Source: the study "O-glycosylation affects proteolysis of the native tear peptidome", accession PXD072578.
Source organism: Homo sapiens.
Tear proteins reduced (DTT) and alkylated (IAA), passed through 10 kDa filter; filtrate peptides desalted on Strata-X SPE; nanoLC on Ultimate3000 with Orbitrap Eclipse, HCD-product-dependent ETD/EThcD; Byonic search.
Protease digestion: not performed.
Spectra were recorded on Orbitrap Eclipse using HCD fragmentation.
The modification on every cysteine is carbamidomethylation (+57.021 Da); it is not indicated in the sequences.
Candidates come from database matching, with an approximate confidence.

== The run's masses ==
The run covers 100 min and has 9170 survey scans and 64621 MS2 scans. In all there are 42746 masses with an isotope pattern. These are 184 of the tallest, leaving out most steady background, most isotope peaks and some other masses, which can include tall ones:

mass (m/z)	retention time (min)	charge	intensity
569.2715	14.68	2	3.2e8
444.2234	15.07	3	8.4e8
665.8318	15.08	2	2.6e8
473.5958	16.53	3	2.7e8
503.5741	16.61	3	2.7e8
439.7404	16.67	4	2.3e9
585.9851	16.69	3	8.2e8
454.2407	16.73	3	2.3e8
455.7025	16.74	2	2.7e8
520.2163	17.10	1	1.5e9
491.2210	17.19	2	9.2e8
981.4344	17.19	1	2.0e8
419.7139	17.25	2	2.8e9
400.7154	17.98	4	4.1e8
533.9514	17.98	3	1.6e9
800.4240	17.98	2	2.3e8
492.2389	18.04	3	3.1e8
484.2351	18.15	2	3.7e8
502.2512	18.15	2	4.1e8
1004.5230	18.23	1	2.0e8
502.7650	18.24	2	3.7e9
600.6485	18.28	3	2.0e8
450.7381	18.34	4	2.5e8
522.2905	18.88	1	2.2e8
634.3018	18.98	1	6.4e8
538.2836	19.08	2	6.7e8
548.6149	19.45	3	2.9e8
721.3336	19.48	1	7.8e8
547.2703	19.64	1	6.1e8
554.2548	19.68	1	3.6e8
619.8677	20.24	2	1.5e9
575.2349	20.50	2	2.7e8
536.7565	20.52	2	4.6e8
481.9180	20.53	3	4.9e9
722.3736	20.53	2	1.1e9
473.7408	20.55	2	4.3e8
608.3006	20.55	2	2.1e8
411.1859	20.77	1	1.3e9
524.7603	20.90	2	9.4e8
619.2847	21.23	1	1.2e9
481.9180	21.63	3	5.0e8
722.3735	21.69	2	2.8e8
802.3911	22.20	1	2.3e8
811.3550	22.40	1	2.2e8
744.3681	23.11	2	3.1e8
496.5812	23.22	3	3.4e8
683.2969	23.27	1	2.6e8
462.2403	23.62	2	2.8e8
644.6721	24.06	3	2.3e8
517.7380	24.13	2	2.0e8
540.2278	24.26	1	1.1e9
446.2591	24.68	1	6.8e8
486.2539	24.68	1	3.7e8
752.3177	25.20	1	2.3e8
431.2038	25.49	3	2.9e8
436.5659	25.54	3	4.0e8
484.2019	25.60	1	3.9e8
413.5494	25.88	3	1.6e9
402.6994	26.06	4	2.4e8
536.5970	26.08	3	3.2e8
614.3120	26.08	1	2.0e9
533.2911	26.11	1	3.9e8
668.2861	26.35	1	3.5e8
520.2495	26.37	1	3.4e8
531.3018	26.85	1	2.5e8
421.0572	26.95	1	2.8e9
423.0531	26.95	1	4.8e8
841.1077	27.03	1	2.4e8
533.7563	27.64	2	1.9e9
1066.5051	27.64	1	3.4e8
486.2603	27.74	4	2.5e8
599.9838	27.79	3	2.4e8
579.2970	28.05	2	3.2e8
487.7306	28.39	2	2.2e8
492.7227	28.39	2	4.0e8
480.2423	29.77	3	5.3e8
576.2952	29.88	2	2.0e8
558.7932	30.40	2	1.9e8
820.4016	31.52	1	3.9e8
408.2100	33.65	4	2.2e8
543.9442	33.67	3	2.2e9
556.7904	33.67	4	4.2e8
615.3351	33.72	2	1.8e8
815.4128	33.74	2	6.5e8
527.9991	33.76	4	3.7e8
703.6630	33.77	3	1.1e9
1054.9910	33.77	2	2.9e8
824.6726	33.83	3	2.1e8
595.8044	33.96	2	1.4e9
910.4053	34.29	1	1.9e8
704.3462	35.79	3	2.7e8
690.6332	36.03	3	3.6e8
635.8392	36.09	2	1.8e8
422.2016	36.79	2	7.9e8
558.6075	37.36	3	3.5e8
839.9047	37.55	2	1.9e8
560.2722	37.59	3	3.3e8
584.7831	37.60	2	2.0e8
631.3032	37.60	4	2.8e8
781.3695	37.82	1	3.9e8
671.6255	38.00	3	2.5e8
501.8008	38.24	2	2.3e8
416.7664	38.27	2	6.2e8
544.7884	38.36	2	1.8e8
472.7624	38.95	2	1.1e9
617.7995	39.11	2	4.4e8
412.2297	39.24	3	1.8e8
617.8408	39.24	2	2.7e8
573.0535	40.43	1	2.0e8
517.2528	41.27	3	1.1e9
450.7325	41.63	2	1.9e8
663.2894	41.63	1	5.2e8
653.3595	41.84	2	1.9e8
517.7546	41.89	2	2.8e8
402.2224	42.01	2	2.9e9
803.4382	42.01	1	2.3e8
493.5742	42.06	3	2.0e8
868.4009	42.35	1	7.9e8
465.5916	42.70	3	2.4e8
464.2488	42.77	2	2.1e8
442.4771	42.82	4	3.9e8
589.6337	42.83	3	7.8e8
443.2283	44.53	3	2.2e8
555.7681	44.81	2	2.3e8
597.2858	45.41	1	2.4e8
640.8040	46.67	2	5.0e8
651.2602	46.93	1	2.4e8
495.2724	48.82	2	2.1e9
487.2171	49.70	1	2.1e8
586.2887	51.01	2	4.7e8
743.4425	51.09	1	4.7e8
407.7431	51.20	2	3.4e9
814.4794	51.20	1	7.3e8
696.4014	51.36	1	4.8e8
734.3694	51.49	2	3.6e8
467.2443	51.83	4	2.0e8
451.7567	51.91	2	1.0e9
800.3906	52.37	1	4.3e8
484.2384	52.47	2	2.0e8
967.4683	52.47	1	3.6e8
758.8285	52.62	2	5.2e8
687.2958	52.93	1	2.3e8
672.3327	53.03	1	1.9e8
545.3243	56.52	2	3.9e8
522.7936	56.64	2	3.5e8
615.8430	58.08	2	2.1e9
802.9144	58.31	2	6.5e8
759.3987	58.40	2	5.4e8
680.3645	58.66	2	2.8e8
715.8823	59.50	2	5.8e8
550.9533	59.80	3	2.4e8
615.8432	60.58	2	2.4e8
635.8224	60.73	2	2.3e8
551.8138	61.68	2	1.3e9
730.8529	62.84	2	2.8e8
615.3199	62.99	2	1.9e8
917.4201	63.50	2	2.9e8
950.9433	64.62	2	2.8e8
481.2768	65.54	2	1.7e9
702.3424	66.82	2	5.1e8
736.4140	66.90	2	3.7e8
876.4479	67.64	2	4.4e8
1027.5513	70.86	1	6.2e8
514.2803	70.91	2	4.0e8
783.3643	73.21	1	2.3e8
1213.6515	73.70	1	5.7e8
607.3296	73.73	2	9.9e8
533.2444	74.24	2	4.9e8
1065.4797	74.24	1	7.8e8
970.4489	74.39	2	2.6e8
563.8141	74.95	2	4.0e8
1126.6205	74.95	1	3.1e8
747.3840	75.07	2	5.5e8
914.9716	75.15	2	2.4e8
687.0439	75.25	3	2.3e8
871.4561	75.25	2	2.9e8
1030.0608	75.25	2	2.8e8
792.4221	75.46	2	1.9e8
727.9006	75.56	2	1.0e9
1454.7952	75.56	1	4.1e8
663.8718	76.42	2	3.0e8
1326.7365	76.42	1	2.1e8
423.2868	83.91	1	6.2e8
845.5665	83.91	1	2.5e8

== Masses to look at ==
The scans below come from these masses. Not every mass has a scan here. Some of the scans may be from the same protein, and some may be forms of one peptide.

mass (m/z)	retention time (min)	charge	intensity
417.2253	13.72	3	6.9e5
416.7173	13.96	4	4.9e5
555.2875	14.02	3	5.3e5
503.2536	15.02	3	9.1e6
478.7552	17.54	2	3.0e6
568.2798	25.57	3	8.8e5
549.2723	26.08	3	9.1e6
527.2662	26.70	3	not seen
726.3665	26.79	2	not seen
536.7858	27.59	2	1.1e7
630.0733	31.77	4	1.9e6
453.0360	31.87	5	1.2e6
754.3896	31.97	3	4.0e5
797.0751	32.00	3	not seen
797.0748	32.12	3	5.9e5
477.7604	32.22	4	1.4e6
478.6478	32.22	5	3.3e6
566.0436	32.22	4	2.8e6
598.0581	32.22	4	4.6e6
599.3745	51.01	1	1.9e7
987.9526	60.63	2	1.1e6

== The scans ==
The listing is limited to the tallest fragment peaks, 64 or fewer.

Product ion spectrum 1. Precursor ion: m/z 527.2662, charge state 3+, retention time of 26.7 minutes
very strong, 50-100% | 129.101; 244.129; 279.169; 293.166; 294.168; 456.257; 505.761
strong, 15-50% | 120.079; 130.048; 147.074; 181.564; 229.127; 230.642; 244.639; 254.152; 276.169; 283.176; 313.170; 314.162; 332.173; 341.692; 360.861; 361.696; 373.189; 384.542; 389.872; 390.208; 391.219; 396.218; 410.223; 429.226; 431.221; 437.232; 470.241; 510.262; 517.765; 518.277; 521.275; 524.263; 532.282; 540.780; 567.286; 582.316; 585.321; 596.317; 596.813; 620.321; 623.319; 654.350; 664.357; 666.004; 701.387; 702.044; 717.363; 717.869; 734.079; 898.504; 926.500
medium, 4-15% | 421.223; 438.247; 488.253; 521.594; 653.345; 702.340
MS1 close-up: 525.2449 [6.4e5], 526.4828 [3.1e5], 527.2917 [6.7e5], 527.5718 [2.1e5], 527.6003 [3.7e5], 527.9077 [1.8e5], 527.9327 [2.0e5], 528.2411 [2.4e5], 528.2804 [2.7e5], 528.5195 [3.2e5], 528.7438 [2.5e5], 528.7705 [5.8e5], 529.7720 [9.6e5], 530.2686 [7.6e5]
Ion assignments:
- 120.079: imm(F)
- 130.048: y1-NH3
- 147.074: y1
- 294.168: b2
- 313.170: b5(2+)
- 332.173: internal HPP
- 361.696: b6(2+)
- 373.189: internal PFQ
- 391.219: internal RHP
- 410.223: b7(2+)
- 429.226: internal HPPP
- 431.221: b3
- 470.241: internal PPFQ
- 510.262: b4-H2O
- 521.594: precursor-NH3(3+)
- 532.282: b9(2+)
- 596.317: b10(2+)
- 596.813: b10(2+) 13C
- 717.363: b12(2+)
- 717.869: b12(2+) 13C
Interpretation: HRHPPPPPFQNQQ (almost certain)

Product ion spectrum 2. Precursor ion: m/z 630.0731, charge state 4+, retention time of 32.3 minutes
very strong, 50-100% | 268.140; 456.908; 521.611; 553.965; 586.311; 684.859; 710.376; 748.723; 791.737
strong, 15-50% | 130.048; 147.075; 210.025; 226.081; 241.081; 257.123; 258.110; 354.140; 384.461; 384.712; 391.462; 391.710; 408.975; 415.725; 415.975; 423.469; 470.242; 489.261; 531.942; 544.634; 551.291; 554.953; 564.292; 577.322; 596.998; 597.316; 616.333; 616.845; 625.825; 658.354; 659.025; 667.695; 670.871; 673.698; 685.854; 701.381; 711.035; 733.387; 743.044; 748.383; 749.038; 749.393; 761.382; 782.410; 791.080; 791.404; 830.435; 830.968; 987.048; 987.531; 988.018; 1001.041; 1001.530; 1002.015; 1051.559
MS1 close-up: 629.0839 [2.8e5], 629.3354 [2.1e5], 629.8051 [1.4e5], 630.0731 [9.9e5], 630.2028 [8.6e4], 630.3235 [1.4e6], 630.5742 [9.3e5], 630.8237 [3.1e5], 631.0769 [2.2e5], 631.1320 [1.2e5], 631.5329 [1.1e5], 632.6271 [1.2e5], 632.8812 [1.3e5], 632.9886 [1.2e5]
Relative to scan 1, this peptide measures about 937.49 Da heavier. Recurring here: that scan's y1. Moved by the same mass, divided by the ion's charge: that scan's b6(2+) to 830.435 (b15(2+) here), b9(2+) to 1001.041 (b18(2+) here).
Ion assignments:
- 130.048: y1-NH3
- 147.075: y1
- 257.123: y2-H2O
- 258.110: y2-NH3
- 268.140: b2
- 456.908: b12(3+)
- 470.242: internal PPFQ
- 489.261: b13(3+)
- 521.611: b14(3+)
- 553.965: b15(3+)
- 586.311: b16(3+)
- 616.333: b11(2+)
- 625.825: precursor-NH3(4+)
- 667.695: b18(3+)
- 684.859: b12(2+)
- 710.376: b19(3+)
- 733.387: b13(2+)
- 748.383: b20(3+)
- 748.723: b20(3+) 13C
- 791.080: b21(3+)
- 830.435: b15(2+)
- 1001.041: b18(2+)
Interpretation: (pyro)-QRPPKPGGHHRHPPPPPFQNQQ (almost certain)

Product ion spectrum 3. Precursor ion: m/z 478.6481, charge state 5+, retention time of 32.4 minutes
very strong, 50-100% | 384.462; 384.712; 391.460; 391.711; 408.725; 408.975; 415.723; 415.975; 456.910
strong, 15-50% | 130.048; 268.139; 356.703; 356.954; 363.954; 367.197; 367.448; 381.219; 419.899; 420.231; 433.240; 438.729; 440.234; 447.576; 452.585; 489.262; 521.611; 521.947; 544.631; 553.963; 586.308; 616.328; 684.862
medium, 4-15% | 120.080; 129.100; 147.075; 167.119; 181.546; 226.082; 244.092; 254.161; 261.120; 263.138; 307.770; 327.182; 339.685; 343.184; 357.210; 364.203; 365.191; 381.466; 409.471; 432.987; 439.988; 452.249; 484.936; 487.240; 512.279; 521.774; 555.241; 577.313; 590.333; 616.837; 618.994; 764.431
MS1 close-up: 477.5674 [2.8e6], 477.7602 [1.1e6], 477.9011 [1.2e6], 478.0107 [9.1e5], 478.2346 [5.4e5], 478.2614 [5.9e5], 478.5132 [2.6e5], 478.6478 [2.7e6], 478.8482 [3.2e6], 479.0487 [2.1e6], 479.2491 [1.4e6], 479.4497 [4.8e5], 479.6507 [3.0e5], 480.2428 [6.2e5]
Against scan 2, this peptide measures about 128.06 Da lighter. Recurring here: that scan's b11(2+), b12(2+), b12(3+), b13(3+), b14(3+), b15(3+), b16(3+) and y1.
Ion assignments:
- 120.080: imm(F)
- 130.048: y1-NH3
- 147.075: y1
- 244.092: y2-NH3
- 261.120: y2
- 268.139: b2
- 364.203: b7-NH3(2+)
- 365.191: b3
- 456.910: b12(3+)
- 489.262: b13(3+)
- 521.611: b14(3+)
- 521.947: b14(3+) 13C
- 553.963: b15(3+)
- 586.308: b16(3+)
- 590.333: b5
- 616.328: b11(2+)
- 684.862: b12(2+)
Interpretation: (pyro)-QRPPKPGGHHRHPPPPPFQNQ (almost certain)

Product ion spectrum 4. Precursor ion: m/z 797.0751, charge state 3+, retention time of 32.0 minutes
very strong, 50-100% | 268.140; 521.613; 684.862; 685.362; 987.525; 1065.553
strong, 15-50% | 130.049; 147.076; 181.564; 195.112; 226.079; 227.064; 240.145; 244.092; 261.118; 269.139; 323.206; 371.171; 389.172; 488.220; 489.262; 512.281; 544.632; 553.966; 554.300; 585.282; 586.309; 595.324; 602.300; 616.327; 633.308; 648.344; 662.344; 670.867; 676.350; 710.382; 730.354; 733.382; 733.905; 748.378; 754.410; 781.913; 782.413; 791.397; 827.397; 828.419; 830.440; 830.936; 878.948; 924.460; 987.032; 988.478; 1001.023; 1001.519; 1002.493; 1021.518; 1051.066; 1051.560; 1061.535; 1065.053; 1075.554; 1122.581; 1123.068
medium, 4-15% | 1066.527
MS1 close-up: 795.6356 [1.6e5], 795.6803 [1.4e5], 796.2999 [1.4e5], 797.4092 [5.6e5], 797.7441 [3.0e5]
The same neutral mass as scan 3, at another charge and at about the same time. Recurring here: scan 3's b2, b11(2+), b12(2+), y1 and y2.
Ion assignments:
- 130.049: y1-NH3
- 147.076: y1
- 240.145: a2
- 244.092: y2-NH3
- 261.118: y2
- 268.140: b2
- 323.206: internal PPK
- 389.172: y3
- 616.327: b11(2+)
- 633.308: y5
- 676.350: b12-NH3(2+)
- 684.862: b12(2+)
- 685.362: b12(2+) 13C
- 730.354: y6
- 733.382: b13(2+)
- 781.913: b14(2+)
- 782.413: b14(2+) 13C
- 791.397: precursor-NH3(3+)
- 827.397: y7
- 830.440: b15(2+)
- 830.936: b15(2+) 13C
- 924.460: y8
- 1001.023: b18(2+)
- 1001.519: b18(2+) 13C
- 1021.518: y9
- 1061.535: y19(2+)
- 1065.053: b19(2+)
- 1065.553: b19(2+) 13C
- 1075.554: b10
Interpretation: (pyro)-QRPPKPGGHHRHPPPPPFQNQ (almost certain)

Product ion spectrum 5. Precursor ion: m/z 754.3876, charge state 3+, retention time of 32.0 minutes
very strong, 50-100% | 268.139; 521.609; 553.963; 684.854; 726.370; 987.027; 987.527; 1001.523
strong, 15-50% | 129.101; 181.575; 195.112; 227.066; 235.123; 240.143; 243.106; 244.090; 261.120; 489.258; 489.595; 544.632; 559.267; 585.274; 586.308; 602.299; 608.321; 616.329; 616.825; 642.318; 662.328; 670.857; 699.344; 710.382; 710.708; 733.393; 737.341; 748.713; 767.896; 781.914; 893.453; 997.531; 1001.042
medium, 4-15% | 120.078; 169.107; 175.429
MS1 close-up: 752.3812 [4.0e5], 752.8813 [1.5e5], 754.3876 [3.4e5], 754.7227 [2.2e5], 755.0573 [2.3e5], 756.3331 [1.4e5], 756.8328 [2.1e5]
Relative to scan 4, this peptide measures about 128.06 Da lighter. Shared peaks include that scan's b2, b11(2+), b12(2+), b13(2+), b14(2+) and b18(2+). Moved by the same mass: scan 4's y6 to 602.299 (y5 here), y7 to 699.344 (y6 here), y9 to 893.453 (y8 here).
Ion assignments:
- 120.078: imm(F)
- 240.143: a2
- 244.090: y2-NH3
- 261.120: y2
- 268.139: b2
- 585.274: y5-NH3
- 602.299: y5
- 616.329: b11(2+)
- 616.825: b11(2+) 13C
- 662.328: y11(2+)
- 684.854: b12(2+)
- 699.344: y6
- 733.393: b13(2+)
- 748.713: precursor-NH3(3+)
- 781.914: b14(2+)
- 893.453: y8
- 997.531: y18(2+)
- 1001.042: b18(2+)
Interpretation: (pyro)-QRPPKPGGHHRHPPPPPFQN (highly likely)

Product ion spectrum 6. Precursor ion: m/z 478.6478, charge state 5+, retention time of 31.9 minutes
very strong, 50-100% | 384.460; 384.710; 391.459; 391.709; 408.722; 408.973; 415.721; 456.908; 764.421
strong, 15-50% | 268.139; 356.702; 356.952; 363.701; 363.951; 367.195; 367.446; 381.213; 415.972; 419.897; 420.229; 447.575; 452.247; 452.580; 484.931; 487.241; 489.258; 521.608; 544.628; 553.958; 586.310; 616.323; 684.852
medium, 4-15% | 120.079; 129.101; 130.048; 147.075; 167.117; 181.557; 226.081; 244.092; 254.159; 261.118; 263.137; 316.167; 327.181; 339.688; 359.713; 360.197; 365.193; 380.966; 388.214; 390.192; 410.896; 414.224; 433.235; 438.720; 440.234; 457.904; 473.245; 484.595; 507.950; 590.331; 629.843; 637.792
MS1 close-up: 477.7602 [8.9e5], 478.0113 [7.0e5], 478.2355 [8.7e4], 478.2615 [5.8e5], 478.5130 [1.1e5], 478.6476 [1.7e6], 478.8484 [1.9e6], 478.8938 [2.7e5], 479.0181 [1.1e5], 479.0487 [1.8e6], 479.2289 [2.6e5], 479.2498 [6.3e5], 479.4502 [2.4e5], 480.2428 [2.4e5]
Same neutral mass as scan 4, at another charge and at about the same time. Shared peaks include that scan's b2, b11(2+), b12(2+), y1 and y2.
Ion assignments:
- 120.079: imm(F)
- 130.048: y1-NH3
- 147.075: y1
- 244.092: y2-NH3
- 261.118: y2
- 268.139: b2
- 363.701: b7-H2O(2+)
- 365.193: b3
- 456.908: b12(3+)
- 489.258: b13(3+)
- 521.608: b14(3+)
- 553.958: b15(3+)
- 586.310: b16(3+)
- 590.331: b5
- 616.323: b11(2+)
- 684.852: b12(2+)
Interpretation: (pyro)-QRPPKPGGHHRHPPPPPFQNQ (almost certain)

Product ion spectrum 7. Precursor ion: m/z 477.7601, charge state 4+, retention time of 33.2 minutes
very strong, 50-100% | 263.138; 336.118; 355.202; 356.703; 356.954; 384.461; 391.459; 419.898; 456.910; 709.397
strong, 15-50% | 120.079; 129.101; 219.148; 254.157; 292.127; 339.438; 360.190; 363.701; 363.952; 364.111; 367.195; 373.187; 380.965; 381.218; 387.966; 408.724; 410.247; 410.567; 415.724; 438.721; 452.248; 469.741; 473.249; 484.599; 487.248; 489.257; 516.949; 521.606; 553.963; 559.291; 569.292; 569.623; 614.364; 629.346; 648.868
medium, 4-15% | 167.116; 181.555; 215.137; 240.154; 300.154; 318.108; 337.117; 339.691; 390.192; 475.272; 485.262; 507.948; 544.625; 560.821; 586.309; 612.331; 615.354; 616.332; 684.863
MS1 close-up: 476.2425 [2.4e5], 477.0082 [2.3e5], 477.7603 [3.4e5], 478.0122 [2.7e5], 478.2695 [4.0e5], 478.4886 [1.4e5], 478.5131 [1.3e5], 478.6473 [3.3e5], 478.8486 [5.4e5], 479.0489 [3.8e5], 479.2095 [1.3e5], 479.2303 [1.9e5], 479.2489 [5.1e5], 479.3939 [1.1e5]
Ion assignments:
- 120.079: imm(F)
- 240.154: b4(2+)
- 254.157: b2
- 263.138: y2
- 360.190: y3
- 419.898: b11(3+)
- 452.248: b12(3+)
- 484.599: b13(3+)
- 516.949: b14(3+)
- 629.346: b11(2+)
Interpretation: RPPKPGGHHRHPPPPPF (almost certain)

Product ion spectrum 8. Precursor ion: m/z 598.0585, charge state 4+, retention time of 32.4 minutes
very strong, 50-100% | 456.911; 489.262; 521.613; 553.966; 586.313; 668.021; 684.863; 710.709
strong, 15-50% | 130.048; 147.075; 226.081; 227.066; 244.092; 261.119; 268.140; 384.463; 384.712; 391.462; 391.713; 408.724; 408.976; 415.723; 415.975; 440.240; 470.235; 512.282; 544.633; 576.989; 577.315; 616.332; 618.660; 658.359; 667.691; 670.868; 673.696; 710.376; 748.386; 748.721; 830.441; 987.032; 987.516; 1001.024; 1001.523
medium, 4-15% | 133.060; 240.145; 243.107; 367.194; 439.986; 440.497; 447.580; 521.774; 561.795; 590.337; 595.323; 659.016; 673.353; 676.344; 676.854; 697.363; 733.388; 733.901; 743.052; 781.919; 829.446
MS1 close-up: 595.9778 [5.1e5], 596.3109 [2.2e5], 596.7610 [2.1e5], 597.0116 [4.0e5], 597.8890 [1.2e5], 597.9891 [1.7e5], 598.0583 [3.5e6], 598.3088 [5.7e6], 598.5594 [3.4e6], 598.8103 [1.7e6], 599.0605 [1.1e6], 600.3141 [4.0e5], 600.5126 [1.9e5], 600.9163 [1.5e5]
Same neutral mass as scan 3, at another charge and at about the same time. The peaks in common include scan 3's b12(2+), b12(3+), b13(3+), b14(3+), b15(3+), b16(3+), y1 and y2.
Ion assignments:
- 130.048: y1-NH3
- 147.075: y1
- 240.145: a2
- 243.107: y2-H2O
- 244.092: y2-NH3
- 261.119: y2
- 268.140: b2
- 456.911: b12(3+)
- 489.262: b13(3+)
- 521.613: b14(3+)
- 553.966: b15(3+)
- 586.313: b16(3+)
- 590.337: b5
- 616.332: b11(2+)
- 618.660: b17(3+)
- 667.691: b18(3+)
- 668.021: b18(3+) 13C
- 676.344: b12-NH3(2+)
- 684.863: b12(2+)
- 710.376: b19(3+)
- 710.709: b19(3+) 13C
- 733.388: b13(2+)
- 748.386: b20(3+)
- 748.721: b20(3+) 13C
- 781.919: b14(2+)
- 830.441: b15(2+)
- 1001.024: b18(2+)
- 1001.523: b18(2+) 13C
Interpretation: (pyro)-QRPPKPGGHHRHPPPPPFQNQ (almost certain)

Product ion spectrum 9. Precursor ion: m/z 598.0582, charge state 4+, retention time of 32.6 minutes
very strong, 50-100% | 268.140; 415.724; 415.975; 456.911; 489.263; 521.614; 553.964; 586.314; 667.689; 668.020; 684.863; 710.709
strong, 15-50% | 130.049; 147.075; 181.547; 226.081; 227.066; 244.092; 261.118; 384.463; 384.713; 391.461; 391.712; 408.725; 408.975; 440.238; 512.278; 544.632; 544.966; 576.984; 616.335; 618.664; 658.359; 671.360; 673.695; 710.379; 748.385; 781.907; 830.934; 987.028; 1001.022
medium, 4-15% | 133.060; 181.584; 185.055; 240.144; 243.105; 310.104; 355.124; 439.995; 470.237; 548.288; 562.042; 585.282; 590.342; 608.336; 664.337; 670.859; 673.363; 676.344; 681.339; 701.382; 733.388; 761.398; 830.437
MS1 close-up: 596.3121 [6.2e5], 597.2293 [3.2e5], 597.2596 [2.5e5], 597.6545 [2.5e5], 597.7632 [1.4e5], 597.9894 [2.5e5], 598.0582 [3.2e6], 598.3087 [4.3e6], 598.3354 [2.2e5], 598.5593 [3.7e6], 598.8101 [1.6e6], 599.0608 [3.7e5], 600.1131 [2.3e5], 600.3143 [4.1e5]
The same neutral mass as scan 4, at another charge. The peaks in common include that scan's b11(2+), b12(2+), b13(2+), b14(2+), b15(2+), b18(2+), y1 and y2.
Ion assignments:
- 130.049: y1-NH3
- 147.075: y1
- 240.144: a2
- 244.092: y2-NH3
- 261.118: y2
- 268.140: b2
- 456.911: b12(3+)
- 470.237: internal PPFQ
- 489.263: b13(3+)
- 521.614: b14(3+)
- 553.964: b15(3+)
- 586.314: b16(3+)
- 590.342: b5
- 616.335: b11(2+)
- 618.664: b17(3+)
- 667.689: b18(3+)
- 668.020: b18(3+) 13C
- 676.344: b12-NH3(2+)
- 681.339: internal PPPFQN
- 684.863: b12(2+)
- 710.379: b19(3+)
- 710.709: b19(3+) 13C
- 733.388: b13(2+)
- 748.385: b20(3+)
- 781.907: b14(2+)
- 830.437: b15(2+)
- 830.934: b15(2+) 13C
- 1001.022: b18(2+)
Interpretation: (pyro)-QRPPKPGGHHRHPPPPPFQNQ (almost certain)

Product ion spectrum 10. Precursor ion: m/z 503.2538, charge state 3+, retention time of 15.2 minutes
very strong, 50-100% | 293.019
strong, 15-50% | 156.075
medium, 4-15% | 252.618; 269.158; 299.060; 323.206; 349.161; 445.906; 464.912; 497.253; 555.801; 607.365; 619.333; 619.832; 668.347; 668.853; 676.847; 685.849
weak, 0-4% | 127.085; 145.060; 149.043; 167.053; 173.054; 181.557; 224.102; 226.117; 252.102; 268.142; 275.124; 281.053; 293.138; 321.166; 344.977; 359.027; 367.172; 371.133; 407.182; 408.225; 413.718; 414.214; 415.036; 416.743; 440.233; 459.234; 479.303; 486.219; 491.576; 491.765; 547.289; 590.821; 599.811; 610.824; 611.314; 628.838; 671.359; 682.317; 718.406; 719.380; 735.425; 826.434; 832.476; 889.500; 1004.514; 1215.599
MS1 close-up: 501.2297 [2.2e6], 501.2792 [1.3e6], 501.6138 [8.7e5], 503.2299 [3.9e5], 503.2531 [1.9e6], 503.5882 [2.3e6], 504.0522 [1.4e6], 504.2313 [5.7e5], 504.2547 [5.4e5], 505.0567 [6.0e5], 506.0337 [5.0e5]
Ion assignments:
- 145.060: a2
- 156.075: y1
- 173.054: b2
- 252.102: b3-H2O
- 252.618: y5(2+)
- 275.124: y2-H2O
- 293.138: y2
- 323.206: internal PPK
- 349.161: internal PGGH
- 407.182: y4
- 413.718: y8(2+)
- 445.906: y12(3+)
- 464.912: y13(3+)
- 479.303: internal RPPK
- 491.765: y9(2+)
- 497.253: precursor-H2O(3+)
- 547.289: y10-NH3(2+)
- 555.801: y10(2+)
- 599.811: b12-NH3(2+)
- 611.314: y11-NH3(2+)
- 619.832: y11(2+)
- 668.347: y12(2+)
- 668.853: y12(2+) 13C
- 676.847: b13(2+)
- 682.317: b6
- 826.434: y8
- 1004.514: b9
Interpretation: DGPQQRPPKPGGHH (almost certain)

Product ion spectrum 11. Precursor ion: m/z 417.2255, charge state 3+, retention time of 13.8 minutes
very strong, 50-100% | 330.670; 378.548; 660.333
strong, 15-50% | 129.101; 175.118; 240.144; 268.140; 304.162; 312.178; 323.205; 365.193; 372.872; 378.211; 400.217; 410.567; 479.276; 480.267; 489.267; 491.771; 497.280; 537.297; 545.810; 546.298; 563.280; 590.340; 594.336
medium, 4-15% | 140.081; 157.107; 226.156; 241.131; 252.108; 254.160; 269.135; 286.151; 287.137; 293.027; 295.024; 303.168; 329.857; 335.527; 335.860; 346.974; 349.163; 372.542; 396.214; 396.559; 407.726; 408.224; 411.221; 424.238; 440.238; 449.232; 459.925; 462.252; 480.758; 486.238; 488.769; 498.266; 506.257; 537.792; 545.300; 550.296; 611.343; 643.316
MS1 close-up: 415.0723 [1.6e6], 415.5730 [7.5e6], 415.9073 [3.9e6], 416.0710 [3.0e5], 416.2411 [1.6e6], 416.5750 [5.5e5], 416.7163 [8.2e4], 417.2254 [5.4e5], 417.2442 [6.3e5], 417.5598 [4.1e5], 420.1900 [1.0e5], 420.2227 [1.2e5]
Against scan 6, the neutral mass is about 1139.55 Da lighter. Recurring here: that scan's b2, b3 and b5.
Ion assignments:
- 157.107: y1-H2O
- 175.118: y1
- 240.144: a2
- 252.108: internal GGH
- 268.140: b2
- 312.178: y2
- 323.205: internal PPK
- 330.670: y6(2+)
- 349.163: internal PGGH
- 365.193: b3
- 411.221: precursor-H2O(3+)
- 449.232: y3
- 462.252: b4
- 491.771: y9(2+)
- 506.257: y4
- 563.280: y5
- 590.340: b5
- 660.333: y6
Interpretation: (pyro)-QRPPKPGGHHR (almost certain)

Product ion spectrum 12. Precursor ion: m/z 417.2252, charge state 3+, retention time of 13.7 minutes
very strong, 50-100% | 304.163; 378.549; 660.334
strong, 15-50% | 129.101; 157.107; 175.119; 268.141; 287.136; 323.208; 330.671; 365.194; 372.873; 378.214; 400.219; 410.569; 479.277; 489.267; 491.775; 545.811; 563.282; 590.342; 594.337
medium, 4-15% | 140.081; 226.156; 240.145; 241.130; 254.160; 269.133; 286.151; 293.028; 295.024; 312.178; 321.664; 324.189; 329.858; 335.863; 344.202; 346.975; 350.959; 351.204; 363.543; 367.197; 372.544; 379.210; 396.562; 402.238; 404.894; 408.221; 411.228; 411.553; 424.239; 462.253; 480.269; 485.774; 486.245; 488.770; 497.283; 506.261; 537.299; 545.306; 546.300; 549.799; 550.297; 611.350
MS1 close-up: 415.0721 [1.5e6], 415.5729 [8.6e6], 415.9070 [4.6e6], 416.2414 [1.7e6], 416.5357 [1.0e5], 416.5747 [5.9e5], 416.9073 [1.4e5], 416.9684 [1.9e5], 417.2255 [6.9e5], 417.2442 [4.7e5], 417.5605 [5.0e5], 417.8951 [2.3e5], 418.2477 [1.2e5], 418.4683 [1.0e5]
Same precursor as scan 11 and at about the same time. Recurring here: scan 11's b5, y1, y2, y4, y5, y6, y6(2+) and y9(2+).
Ion assignments:
- 157.107: y1-H2O
- 175.119: y1
- 240.145: a2
- 268.141: b2
- 312.178: y2
- 323.208: internal PPK
- 330.671: y6(2+)
- 344.202: b6(2+)
- 365.194: b3
- 411.228: precursor-H2O(3+)
- 411.553: precursor-NH3(3+)
- 462.253: b4
- 491.775: y9(2+)
- 506.261: y4
- 563.282: y5
- 590.342: b5
- 660.334: y6
Interpretation: (pyro)-QRPPKPGGHHR (almost certain)

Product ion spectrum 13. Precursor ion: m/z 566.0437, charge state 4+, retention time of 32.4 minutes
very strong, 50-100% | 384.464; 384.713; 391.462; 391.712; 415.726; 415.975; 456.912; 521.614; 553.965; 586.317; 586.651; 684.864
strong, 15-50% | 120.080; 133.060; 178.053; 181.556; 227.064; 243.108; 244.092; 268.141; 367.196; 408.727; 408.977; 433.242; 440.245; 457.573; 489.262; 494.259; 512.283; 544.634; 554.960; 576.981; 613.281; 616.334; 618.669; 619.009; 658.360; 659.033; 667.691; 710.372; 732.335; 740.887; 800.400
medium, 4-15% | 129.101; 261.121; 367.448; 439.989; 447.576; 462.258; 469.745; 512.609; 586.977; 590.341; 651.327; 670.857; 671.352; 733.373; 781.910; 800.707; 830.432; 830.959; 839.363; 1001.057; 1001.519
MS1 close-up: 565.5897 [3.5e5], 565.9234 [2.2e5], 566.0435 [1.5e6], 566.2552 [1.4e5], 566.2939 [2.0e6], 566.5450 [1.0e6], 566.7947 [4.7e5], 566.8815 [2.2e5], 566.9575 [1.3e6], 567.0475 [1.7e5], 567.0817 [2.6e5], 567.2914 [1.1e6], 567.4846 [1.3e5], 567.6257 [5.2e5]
Same neutral mass as scan 5, at another charge and at about the same time. The peaks in common include scan 5's b2, b11(2+), b12(2+), b14(2+) and y2.
Ion assignments:
- 120.080: imm(F)
- 133.060: y1
- 243.108: y2-H2O
- 244.092: y2-NH3
- 261.121: y2
- 268.141: b2
- 456.912: b12(3+)
- 469.745: b9(2+)
- 489.262: b13(3+)
- 521.614: b14(3+)
- 553.965: b15(3+)
- 586.317: b16(3+)
- 586.651: b16(3+) 13C
- 590.341: b5
- 616.334: b11(2+)
- 618.669: b17(3+)
- 619.009: b17(3+) 13C
- 667.691: b18(3+)
- 684.864: b12(2+)
- 710.372: b19(3+)
- 781.910: b14(2+)
- 830.432: b15(2+)
Interpretation: (pyro)-QRPPKPGGHHRHPPPPPFQN (almost certain)

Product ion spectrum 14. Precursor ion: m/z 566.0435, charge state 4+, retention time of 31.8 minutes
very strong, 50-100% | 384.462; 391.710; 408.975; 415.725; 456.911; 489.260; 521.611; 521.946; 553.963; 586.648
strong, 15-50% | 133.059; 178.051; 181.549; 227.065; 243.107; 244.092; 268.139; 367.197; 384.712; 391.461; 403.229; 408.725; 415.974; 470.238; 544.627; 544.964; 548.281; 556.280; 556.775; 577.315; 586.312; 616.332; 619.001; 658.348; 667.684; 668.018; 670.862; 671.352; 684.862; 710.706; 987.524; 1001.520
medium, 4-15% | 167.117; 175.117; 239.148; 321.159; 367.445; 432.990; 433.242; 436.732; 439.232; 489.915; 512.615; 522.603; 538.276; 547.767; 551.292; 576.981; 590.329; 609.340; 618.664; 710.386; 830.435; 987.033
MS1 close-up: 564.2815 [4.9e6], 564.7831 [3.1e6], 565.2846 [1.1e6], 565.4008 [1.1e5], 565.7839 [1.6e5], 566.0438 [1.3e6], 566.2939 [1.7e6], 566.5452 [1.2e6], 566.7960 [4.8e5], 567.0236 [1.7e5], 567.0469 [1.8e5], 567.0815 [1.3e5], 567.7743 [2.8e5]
The same precursor as scan 13. The peaks in common include that scan's b14(3+), b15(2+), b15(3+), b16(3+), b17(3+), b18(3+), b19(3+) and y1.
Ion assignments:
- 133.059: y1
- 243.107: y2-H2O
- 244.092: y2-NH3
- 268.139: b2
- 439.232: internal PPPF
- 456.911: b12(3+)
- 470.238: internal PPFQ
- 489.260: b13(3+)
- 521.611: b14(3+)
- 521.946: b14(3+) 13C
- 538.276: b10(2+)
- 553.963: b15(3+)
- 586.312: b16(3+)
- 586.648: b16(3+) 13C
- 616.332: b11(2+)
- 618.664: b17(3+)
- 619.001: b17(3+) 13C
- 667.684: b18(3+)
- 668.018: b18(3+) 13C
- 684.862: b12(2+)
- 710.386: b19(3+)
- 830.435: b15(2+)
Interpretation: (pyro)-QRPPKPGGHHRHPPPPPFQN (almost certain)

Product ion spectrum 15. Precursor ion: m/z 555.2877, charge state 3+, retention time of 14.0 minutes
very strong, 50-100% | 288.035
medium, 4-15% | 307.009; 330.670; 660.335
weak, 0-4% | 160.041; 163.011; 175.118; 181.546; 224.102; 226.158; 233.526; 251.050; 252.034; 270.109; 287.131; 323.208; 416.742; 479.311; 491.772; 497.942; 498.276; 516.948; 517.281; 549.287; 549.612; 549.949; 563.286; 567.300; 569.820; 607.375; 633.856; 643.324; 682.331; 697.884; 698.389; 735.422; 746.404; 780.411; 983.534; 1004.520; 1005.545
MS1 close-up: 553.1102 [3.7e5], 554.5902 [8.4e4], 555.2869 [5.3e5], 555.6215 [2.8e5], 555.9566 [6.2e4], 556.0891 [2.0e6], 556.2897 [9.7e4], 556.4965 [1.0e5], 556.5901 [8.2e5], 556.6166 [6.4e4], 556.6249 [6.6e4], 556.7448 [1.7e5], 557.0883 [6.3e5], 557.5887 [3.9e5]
Compared with scan 10, the neutral mass is about 156.10 Da heavier. The peaks in common include scan 10's b6 and b9. Shifted by that mass, divided by the ion's charge: that scan's y4 to 563.286 (y5 here), y5(2+) to 330.670 (y6(2+) here), y8(2+) to 491.772 (y9(2+) here), y9(2+) to 569.820 (y10(2+) here), y10(2+) to 633.856 (y11(2+) here).
Ion assignments:
- 175.118: y1
- 270.109: b3
- 330.670: y6(2+)
- 491.772: y9(2+)
- 497.942: y13(3+)
- 498.276: y13(3+) 13C
- 516.948: y14(3+)
- 517.281: y14(3+) 13C
- 549.287: precursor-H2O(3+)
- 549.612: precursor-NH3(3+)
- 549.949: precursor-NH3(3+) 13C
- 563.286: y5
- 569.820: y10(2+)
- 633.856: y11(2+)
- 660.335: y6
- 682.331: b6
- 697.884: y12(2+)
- 698.389: y12(2+) 13C
- 746.404: y13(2+)
- 1004.520: b9
Interpretation: DGPQQRPPKPGGHHR (almost certain)

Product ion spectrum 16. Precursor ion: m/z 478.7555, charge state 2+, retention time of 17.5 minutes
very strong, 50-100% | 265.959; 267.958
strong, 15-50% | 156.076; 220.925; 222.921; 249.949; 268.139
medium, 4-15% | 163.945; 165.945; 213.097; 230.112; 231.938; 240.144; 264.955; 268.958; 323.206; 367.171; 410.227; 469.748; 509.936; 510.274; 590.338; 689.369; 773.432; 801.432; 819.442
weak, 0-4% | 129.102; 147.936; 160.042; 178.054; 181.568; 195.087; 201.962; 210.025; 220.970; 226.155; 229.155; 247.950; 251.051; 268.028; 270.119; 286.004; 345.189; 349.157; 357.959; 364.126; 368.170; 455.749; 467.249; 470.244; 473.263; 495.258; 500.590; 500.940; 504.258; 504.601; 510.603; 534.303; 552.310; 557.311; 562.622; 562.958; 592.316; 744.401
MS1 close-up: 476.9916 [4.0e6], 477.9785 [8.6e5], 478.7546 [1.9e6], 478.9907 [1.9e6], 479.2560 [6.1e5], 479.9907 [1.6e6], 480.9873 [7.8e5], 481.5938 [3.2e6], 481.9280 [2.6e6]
Relative to scan 12, this peptide measures about 293.16 Da lighter. Shared peaks include scan 12's b2 and b5. Shifted by that mass, divided by the ion's charge: scan 12's y4 to 213.097 (y2 here), y5 to 270.119 (y3 here), y6 to 367.171 (y4 here), y9(2+) to 345.189 (y7(2+) here).
Ion assignments:
- 156.076: y1
- 195.087: y2-H2O
- 213.097: y2
- 240.144: a2
- 268.139: b2
- 270.119: y3
- 323.206: internal PPK
- 345.189: y7(2+)
- 349.157: y4-H2O
- 367.171: y4
- 469.748: precursor-H2O(2+)
- 470.244: precursor-NH3(2+)
- 495.258: y5
- 534.303: internal PPKPGG
- 590.338: b5
- 592.316: y6
- 689.369: y7
- 744.401: b7
- 773.432: a8
- 801.432: b8
Interpretation: (pyro)-QRPPKPGGH (almost certain)

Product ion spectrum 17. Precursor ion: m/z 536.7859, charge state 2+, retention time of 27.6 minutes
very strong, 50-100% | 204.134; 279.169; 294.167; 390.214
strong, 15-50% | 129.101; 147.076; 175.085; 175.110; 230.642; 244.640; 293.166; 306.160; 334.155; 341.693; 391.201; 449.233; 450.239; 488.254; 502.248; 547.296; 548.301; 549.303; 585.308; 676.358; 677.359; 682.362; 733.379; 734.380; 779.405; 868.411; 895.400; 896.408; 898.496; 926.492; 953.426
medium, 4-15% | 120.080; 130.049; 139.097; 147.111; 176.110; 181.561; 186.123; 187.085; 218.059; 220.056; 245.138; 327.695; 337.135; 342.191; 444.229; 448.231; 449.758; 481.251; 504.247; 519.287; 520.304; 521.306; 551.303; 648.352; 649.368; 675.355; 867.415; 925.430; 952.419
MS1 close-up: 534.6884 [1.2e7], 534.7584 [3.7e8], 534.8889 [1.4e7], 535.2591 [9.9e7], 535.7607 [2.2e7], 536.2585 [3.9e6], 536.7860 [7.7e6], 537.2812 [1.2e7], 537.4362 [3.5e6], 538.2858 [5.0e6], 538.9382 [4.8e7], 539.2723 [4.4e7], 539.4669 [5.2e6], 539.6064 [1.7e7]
Ion assignments:
- 120.080: imm(F)
- 130.049: y1-NH3
- 147.076: y1
- 244.640: b4(2+)
- 293.166: b5(2+)
- 294.167: b2
- 341.693: b6(2+)
- 390.214: b7(2+)
- 391.201: y3
- 488.254: y4
- 585.308: y5
- 682.362: y6
- 779.405: y7
- 926.492: b8
Interpretation: RHPPPPPFQ (highly likely)

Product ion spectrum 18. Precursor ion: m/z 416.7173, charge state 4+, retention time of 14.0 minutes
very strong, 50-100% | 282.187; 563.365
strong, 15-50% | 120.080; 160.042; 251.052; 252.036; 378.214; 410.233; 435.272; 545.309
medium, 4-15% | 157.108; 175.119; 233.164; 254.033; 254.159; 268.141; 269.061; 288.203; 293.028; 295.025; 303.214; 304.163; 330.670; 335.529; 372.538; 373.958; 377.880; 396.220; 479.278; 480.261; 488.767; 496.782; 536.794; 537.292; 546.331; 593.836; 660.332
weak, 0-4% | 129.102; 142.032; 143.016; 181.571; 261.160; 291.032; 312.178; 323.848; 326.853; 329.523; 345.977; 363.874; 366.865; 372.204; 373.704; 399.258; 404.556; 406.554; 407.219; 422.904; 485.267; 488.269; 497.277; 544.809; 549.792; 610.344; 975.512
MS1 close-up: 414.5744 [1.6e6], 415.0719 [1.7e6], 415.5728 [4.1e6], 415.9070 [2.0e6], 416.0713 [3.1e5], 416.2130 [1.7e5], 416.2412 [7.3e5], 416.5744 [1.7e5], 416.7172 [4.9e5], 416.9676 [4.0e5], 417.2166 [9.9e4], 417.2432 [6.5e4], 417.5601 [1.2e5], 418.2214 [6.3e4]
The same neutral mass as scan 15, at another charge and at about the same time. The peaks in common include that scan's y1, y6 and y6(2+).
Ion assignments:
- 157.108: y1-H2O
- 175.119: y1
- 312.178: y2
- 330.670: y6(2+)
- 373.704: y13(4+)
- 373.958: y13(4+) 13C
- 422.904: y11(3+)
- 660.332: y6
Interpretation: DGPQQRPPKPGGHHR (highly likely)

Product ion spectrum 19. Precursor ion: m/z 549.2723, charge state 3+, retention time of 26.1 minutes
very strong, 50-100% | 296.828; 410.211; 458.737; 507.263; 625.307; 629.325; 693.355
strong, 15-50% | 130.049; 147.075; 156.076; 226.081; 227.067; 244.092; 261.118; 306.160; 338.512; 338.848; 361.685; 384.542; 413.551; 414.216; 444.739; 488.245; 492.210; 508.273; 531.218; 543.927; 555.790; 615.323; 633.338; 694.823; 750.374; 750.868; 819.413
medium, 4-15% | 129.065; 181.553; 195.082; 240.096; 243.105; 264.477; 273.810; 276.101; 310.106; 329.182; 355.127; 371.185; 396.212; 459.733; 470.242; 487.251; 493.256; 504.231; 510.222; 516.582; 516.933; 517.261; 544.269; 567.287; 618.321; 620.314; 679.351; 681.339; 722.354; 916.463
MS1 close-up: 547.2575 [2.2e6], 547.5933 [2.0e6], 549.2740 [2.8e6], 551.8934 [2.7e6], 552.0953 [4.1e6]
Relative to scan 4, this peptide measures about 743.41 Da lighter. Recurring here: that scan's y1 and y2. Moved by the same mass, divided by the ion's charge: that scan's b13(2+) to 361.685 (b6(2+) here), b14(2+) to 410.211 (b7(2+) here), b15(2+) to 458.737 (b8(2+) here), b18(2+) to 629.325 (b11(2+) here), b19(2+) to 693.355 (b12(2+) here).
Ion assignments:
- 129.065: y1-H2O
- 130.049: y1-NH3
- 147.075: y1
- 244.092: y2-NH3
- 261.118: y2
- 361.685: b6(2+)
- 410.211: b7(2+)
- 458.737: b8(2+)
- 470.242: b4-H2O
- 488.245: b4
- 507.263: b9(2+)
- 555.790: b10(2+)
- 620.314: b11-H2O(2+)
- 625.307: b5
- 629.325: b11(2+)
- 633.338: internal PPPPPF
- 681.339: internal PPPFQN
- 693.355: b12(2+)
- 722.354: b6
- 750.374: b13(2+)
- 819.413: b7
- 916.463: b8
Interpretation: GHHRHPPPPPFQNQ (almost certain)

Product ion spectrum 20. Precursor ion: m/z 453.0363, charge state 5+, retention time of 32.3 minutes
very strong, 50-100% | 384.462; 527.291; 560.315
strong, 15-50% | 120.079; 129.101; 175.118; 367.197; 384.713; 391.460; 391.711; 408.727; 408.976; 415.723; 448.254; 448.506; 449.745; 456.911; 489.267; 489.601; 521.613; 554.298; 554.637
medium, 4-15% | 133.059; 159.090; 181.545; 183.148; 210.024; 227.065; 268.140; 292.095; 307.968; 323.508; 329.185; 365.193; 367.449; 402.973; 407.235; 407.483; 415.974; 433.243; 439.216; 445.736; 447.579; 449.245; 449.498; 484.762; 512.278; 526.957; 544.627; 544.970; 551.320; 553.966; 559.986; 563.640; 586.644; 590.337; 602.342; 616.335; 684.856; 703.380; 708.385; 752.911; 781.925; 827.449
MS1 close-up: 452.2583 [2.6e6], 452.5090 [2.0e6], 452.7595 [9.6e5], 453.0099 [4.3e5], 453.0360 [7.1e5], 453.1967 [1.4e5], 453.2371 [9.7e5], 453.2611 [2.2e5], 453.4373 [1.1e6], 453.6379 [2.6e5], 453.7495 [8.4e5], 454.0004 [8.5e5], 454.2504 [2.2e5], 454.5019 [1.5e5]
The same neutral mass as scan 14, at another charge and at about the same time. Recurring here: scan 14's b2, b11(2+), b12(2+), b12(3+), b13(3+), b14(3+), b15(3+) and y1.
Ion assignments:
- 120.079: imm(F)
- 133.059: y1
- 268.140: b2
- 365.193: b3
- 456.911: b12(3+)
- 489.267: b13(3+)
- 489.601: b13(3+) 13C
- 521.613: b14(3+)
- 553.966: b15(3+)
- 554.298: b15(3+) 13C
- 554.637: b15(3+) 13C2
- 590.337: b5
- 616.335: b11(2+)
- 684.856: b12(2+)
- 781.925: b14(2+)
Interpretation: (pyro)-QRPPKPGGHHRHPPPPPFQN (highly likely)

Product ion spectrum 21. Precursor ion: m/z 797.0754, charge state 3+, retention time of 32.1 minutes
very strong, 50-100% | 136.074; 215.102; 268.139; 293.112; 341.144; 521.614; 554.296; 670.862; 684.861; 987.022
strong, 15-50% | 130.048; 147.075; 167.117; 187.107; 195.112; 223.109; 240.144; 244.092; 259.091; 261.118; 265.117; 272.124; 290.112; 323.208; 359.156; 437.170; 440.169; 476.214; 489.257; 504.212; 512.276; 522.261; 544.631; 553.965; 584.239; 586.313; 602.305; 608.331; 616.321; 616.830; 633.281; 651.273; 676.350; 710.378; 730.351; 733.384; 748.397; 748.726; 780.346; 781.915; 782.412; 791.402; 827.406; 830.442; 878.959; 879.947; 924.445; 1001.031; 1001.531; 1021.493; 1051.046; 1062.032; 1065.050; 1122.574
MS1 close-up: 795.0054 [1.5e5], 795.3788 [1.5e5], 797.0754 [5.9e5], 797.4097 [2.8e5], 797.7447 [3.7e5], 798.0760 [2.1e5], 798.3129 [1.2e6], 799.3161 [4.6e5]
The same neutral mass as scan 3, in a different charge state and at about the same time. Recurring here: that scan's b2, b11(2+), b12(2+), y1 and y2.
Ion assignments:
- 130.048: y1-NH3
- 147.075: y1
- 240.144: a2
- 244.092: y2-NH3
- 261.118: y2
- 268.139: b2
- 323.208: internal PPK
- 616.321: b11(2+)
- 676.350: b12-NH3(2+)
- 684.861: b12(2+)
- 730.351: y6
- 733.384: b13(2+)
- 781.915: b14(2+)
- 782.412: b14(2+) 13C
- 791.402: precursor-NH3(3+)
- 827.406: y7
- 830.442: b15(2+)
- 878.959: b16(2+)
- 924.445: y8
- 1001.031: b18(2+)
- 1001.531: b18(2+) 13C
- 1021.493: y9
- 1065.050: b19(2+)
Interpretation: (pyro)-QRPPKPGGHHRHPPPPPFQNQ (almost certain)

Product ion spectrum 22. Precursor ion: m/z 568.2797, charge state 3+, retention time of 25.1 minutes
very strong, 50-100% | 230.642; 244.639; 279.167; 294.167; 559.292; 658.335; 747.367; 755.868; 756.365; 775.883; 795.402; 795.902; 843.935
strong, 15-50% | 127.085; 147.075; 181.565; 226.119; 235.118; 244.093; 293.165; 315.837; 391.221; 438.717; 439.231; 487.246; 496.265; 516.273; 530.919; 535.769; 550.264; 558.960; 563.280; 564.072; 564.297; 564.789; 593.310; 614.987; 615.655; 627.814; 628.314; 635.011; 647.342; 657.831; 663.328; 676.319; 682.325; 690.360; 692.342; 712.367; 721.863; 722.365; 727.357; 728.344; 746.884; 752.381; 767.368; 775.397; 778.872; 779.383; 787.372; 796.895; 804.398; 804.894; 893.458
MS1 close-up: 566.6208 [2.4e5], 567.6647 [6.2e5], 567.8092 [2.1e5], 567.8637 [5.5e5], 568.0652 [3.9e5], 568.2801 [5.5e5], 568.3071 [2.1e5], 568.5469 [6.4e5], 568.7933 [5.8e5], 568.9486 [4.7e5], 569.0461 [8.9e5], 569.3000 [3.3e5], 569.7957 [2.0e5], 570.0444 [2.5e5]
Relative to scan 19, this peptide measures about 57.02 Da heavier. Recurring here: that scan's y1. Shifted by that mass, divided by the ion's charge: scan 19's b5 to 682.325 (b6 here), b6 to 779.383 (b7 here), b7(2+) to 438.717 (b8(2+) here), b8(2+) to 487.246 (b9(2+) here), b9(2+) to 535.769 (b10(2+) here).
Ion assignments:
- 147.075: y1
- 244.093: y2-NH3
- 438.717: b8(2+)
- 487.246: b9(2+)
- 535.769: b10(2+)
- 657.831: b12(2+)
- 658.335: b12(2+) 13C
- 682.325: b6
- 721.863: b13(2+)
- 722.365: b13(2+) 13C
- 778.872: b14(2+)
- 779.383: b7
Interpretation: GGHHRHPPPPPFQNQ (highly likely)

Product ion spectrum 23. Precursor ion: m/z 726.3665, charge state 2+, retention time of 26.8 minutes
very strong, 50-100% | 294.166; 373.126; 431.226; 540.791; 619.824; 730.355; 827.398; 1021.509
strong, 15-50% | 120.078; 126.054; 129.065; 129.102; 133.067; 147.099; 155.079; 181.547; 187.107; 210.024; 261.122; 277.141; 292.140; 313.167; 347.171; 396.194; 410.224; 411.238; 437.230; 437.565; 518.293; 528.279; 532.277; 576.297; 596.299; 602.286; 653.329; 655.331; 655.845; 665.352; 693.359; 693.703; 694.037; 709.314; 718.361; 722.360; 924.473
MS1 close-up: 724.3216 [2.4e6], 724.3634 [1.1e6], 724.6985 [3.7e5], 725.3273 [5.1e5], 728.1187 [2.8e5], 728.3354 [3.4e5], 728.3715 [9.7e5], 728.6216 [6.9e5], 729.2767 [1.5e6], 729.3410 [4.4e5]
Against scan 1, the neutral mass is about 128.06 Da lighter. Shared peaks include scan 1's b2, b3, b7(2+) and b9(2+). Moved by the same mass, divided by the ion's charge: that scan's b12(2+) to 653.329 (b11(2+) here).
Ion assignments:
- 129.065: y1-H2O
- 261.122: y2
- 277.141: b2-NH3
- 294.166: b2
- 410.224: b7(2+)
- 431.226: b3
- 528.279: b4
- 532.277: b9(2+)
- 653.329: b11(2+)
- 730.355: y6
- 827.398: y7
- 924.473: y8
- 1021.509: y9
Interpretation: HRHPPPPPFQNQ (almost certain)

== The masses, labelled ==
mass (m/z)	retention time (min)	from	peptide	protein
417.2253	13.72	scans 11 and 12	(pyro)-QRPPKPGGHHR	PRR4
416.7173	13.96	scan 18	DGPQQRPPKPGGHHR	PRR4
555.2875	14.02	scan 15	DGPQQRPPKPGGHHR	PRR4
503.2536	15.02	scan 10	DGPQQRPPKPGGHH	PRR4
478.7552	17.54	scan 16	(pyro)-QRPPKPGGH	PRR4
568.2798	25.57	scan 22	GGHHRHPPPPPFQNQ	PRR4
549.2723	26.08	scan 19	GHHRHPPPPPFQNQ	PRR4
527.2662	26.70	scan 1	HRHPPPPPFQNQQ	PRR4
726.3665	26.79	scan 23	HRHPPPPPFQNQ	PRR4
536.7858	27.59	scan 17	RHPPPPPFQ	PRR4
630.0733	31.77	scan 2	(pyro)-QRPPKPGGHHRHPPPPPFQNQQ	PRR4
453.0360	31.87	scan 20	(pyro)-QRPPKPGGHHRHPPPPPFQN	PRR4
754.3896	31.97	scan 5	(pyro)-QRPPKPGGHHRHPPPPPFQN	PRR4
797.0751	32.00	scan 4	(pyro)-QRPPKPGGHHRHPPPPPFQNQ	PRR4
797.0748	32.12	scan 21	(pyro)-QRPPKPGGHHRHPPPPPFQNQ	PRR4
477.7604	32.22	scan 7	RPPKPGGHHRHPPPPPF	PRR4
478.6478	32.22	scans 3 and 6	(pyro)-QRPPKPGGHHRHPPPPPFQNQ	PRR4
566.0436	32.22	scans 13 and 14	(pyro)-QRPPKPGGHHRHPPPPPFQN	PRR4
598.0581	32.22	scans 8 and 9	(pyro)-QRPPKPGGHHRHPPPPPFQNQ	PRR4
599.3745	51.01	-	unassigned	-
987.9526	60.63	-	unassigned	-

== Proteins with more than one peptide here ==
- Scans 1, 2, 3, 4, 5, 6, 7, 8, 9, 10, 11, 12, 13, 14, 15, 16, 17, 18, 19, 20, 21, 22 and 23: 13 peptides of Proline-rich protein 4 (PRR4, Q16378). These scans cover residues 67-92 of its 134 residues.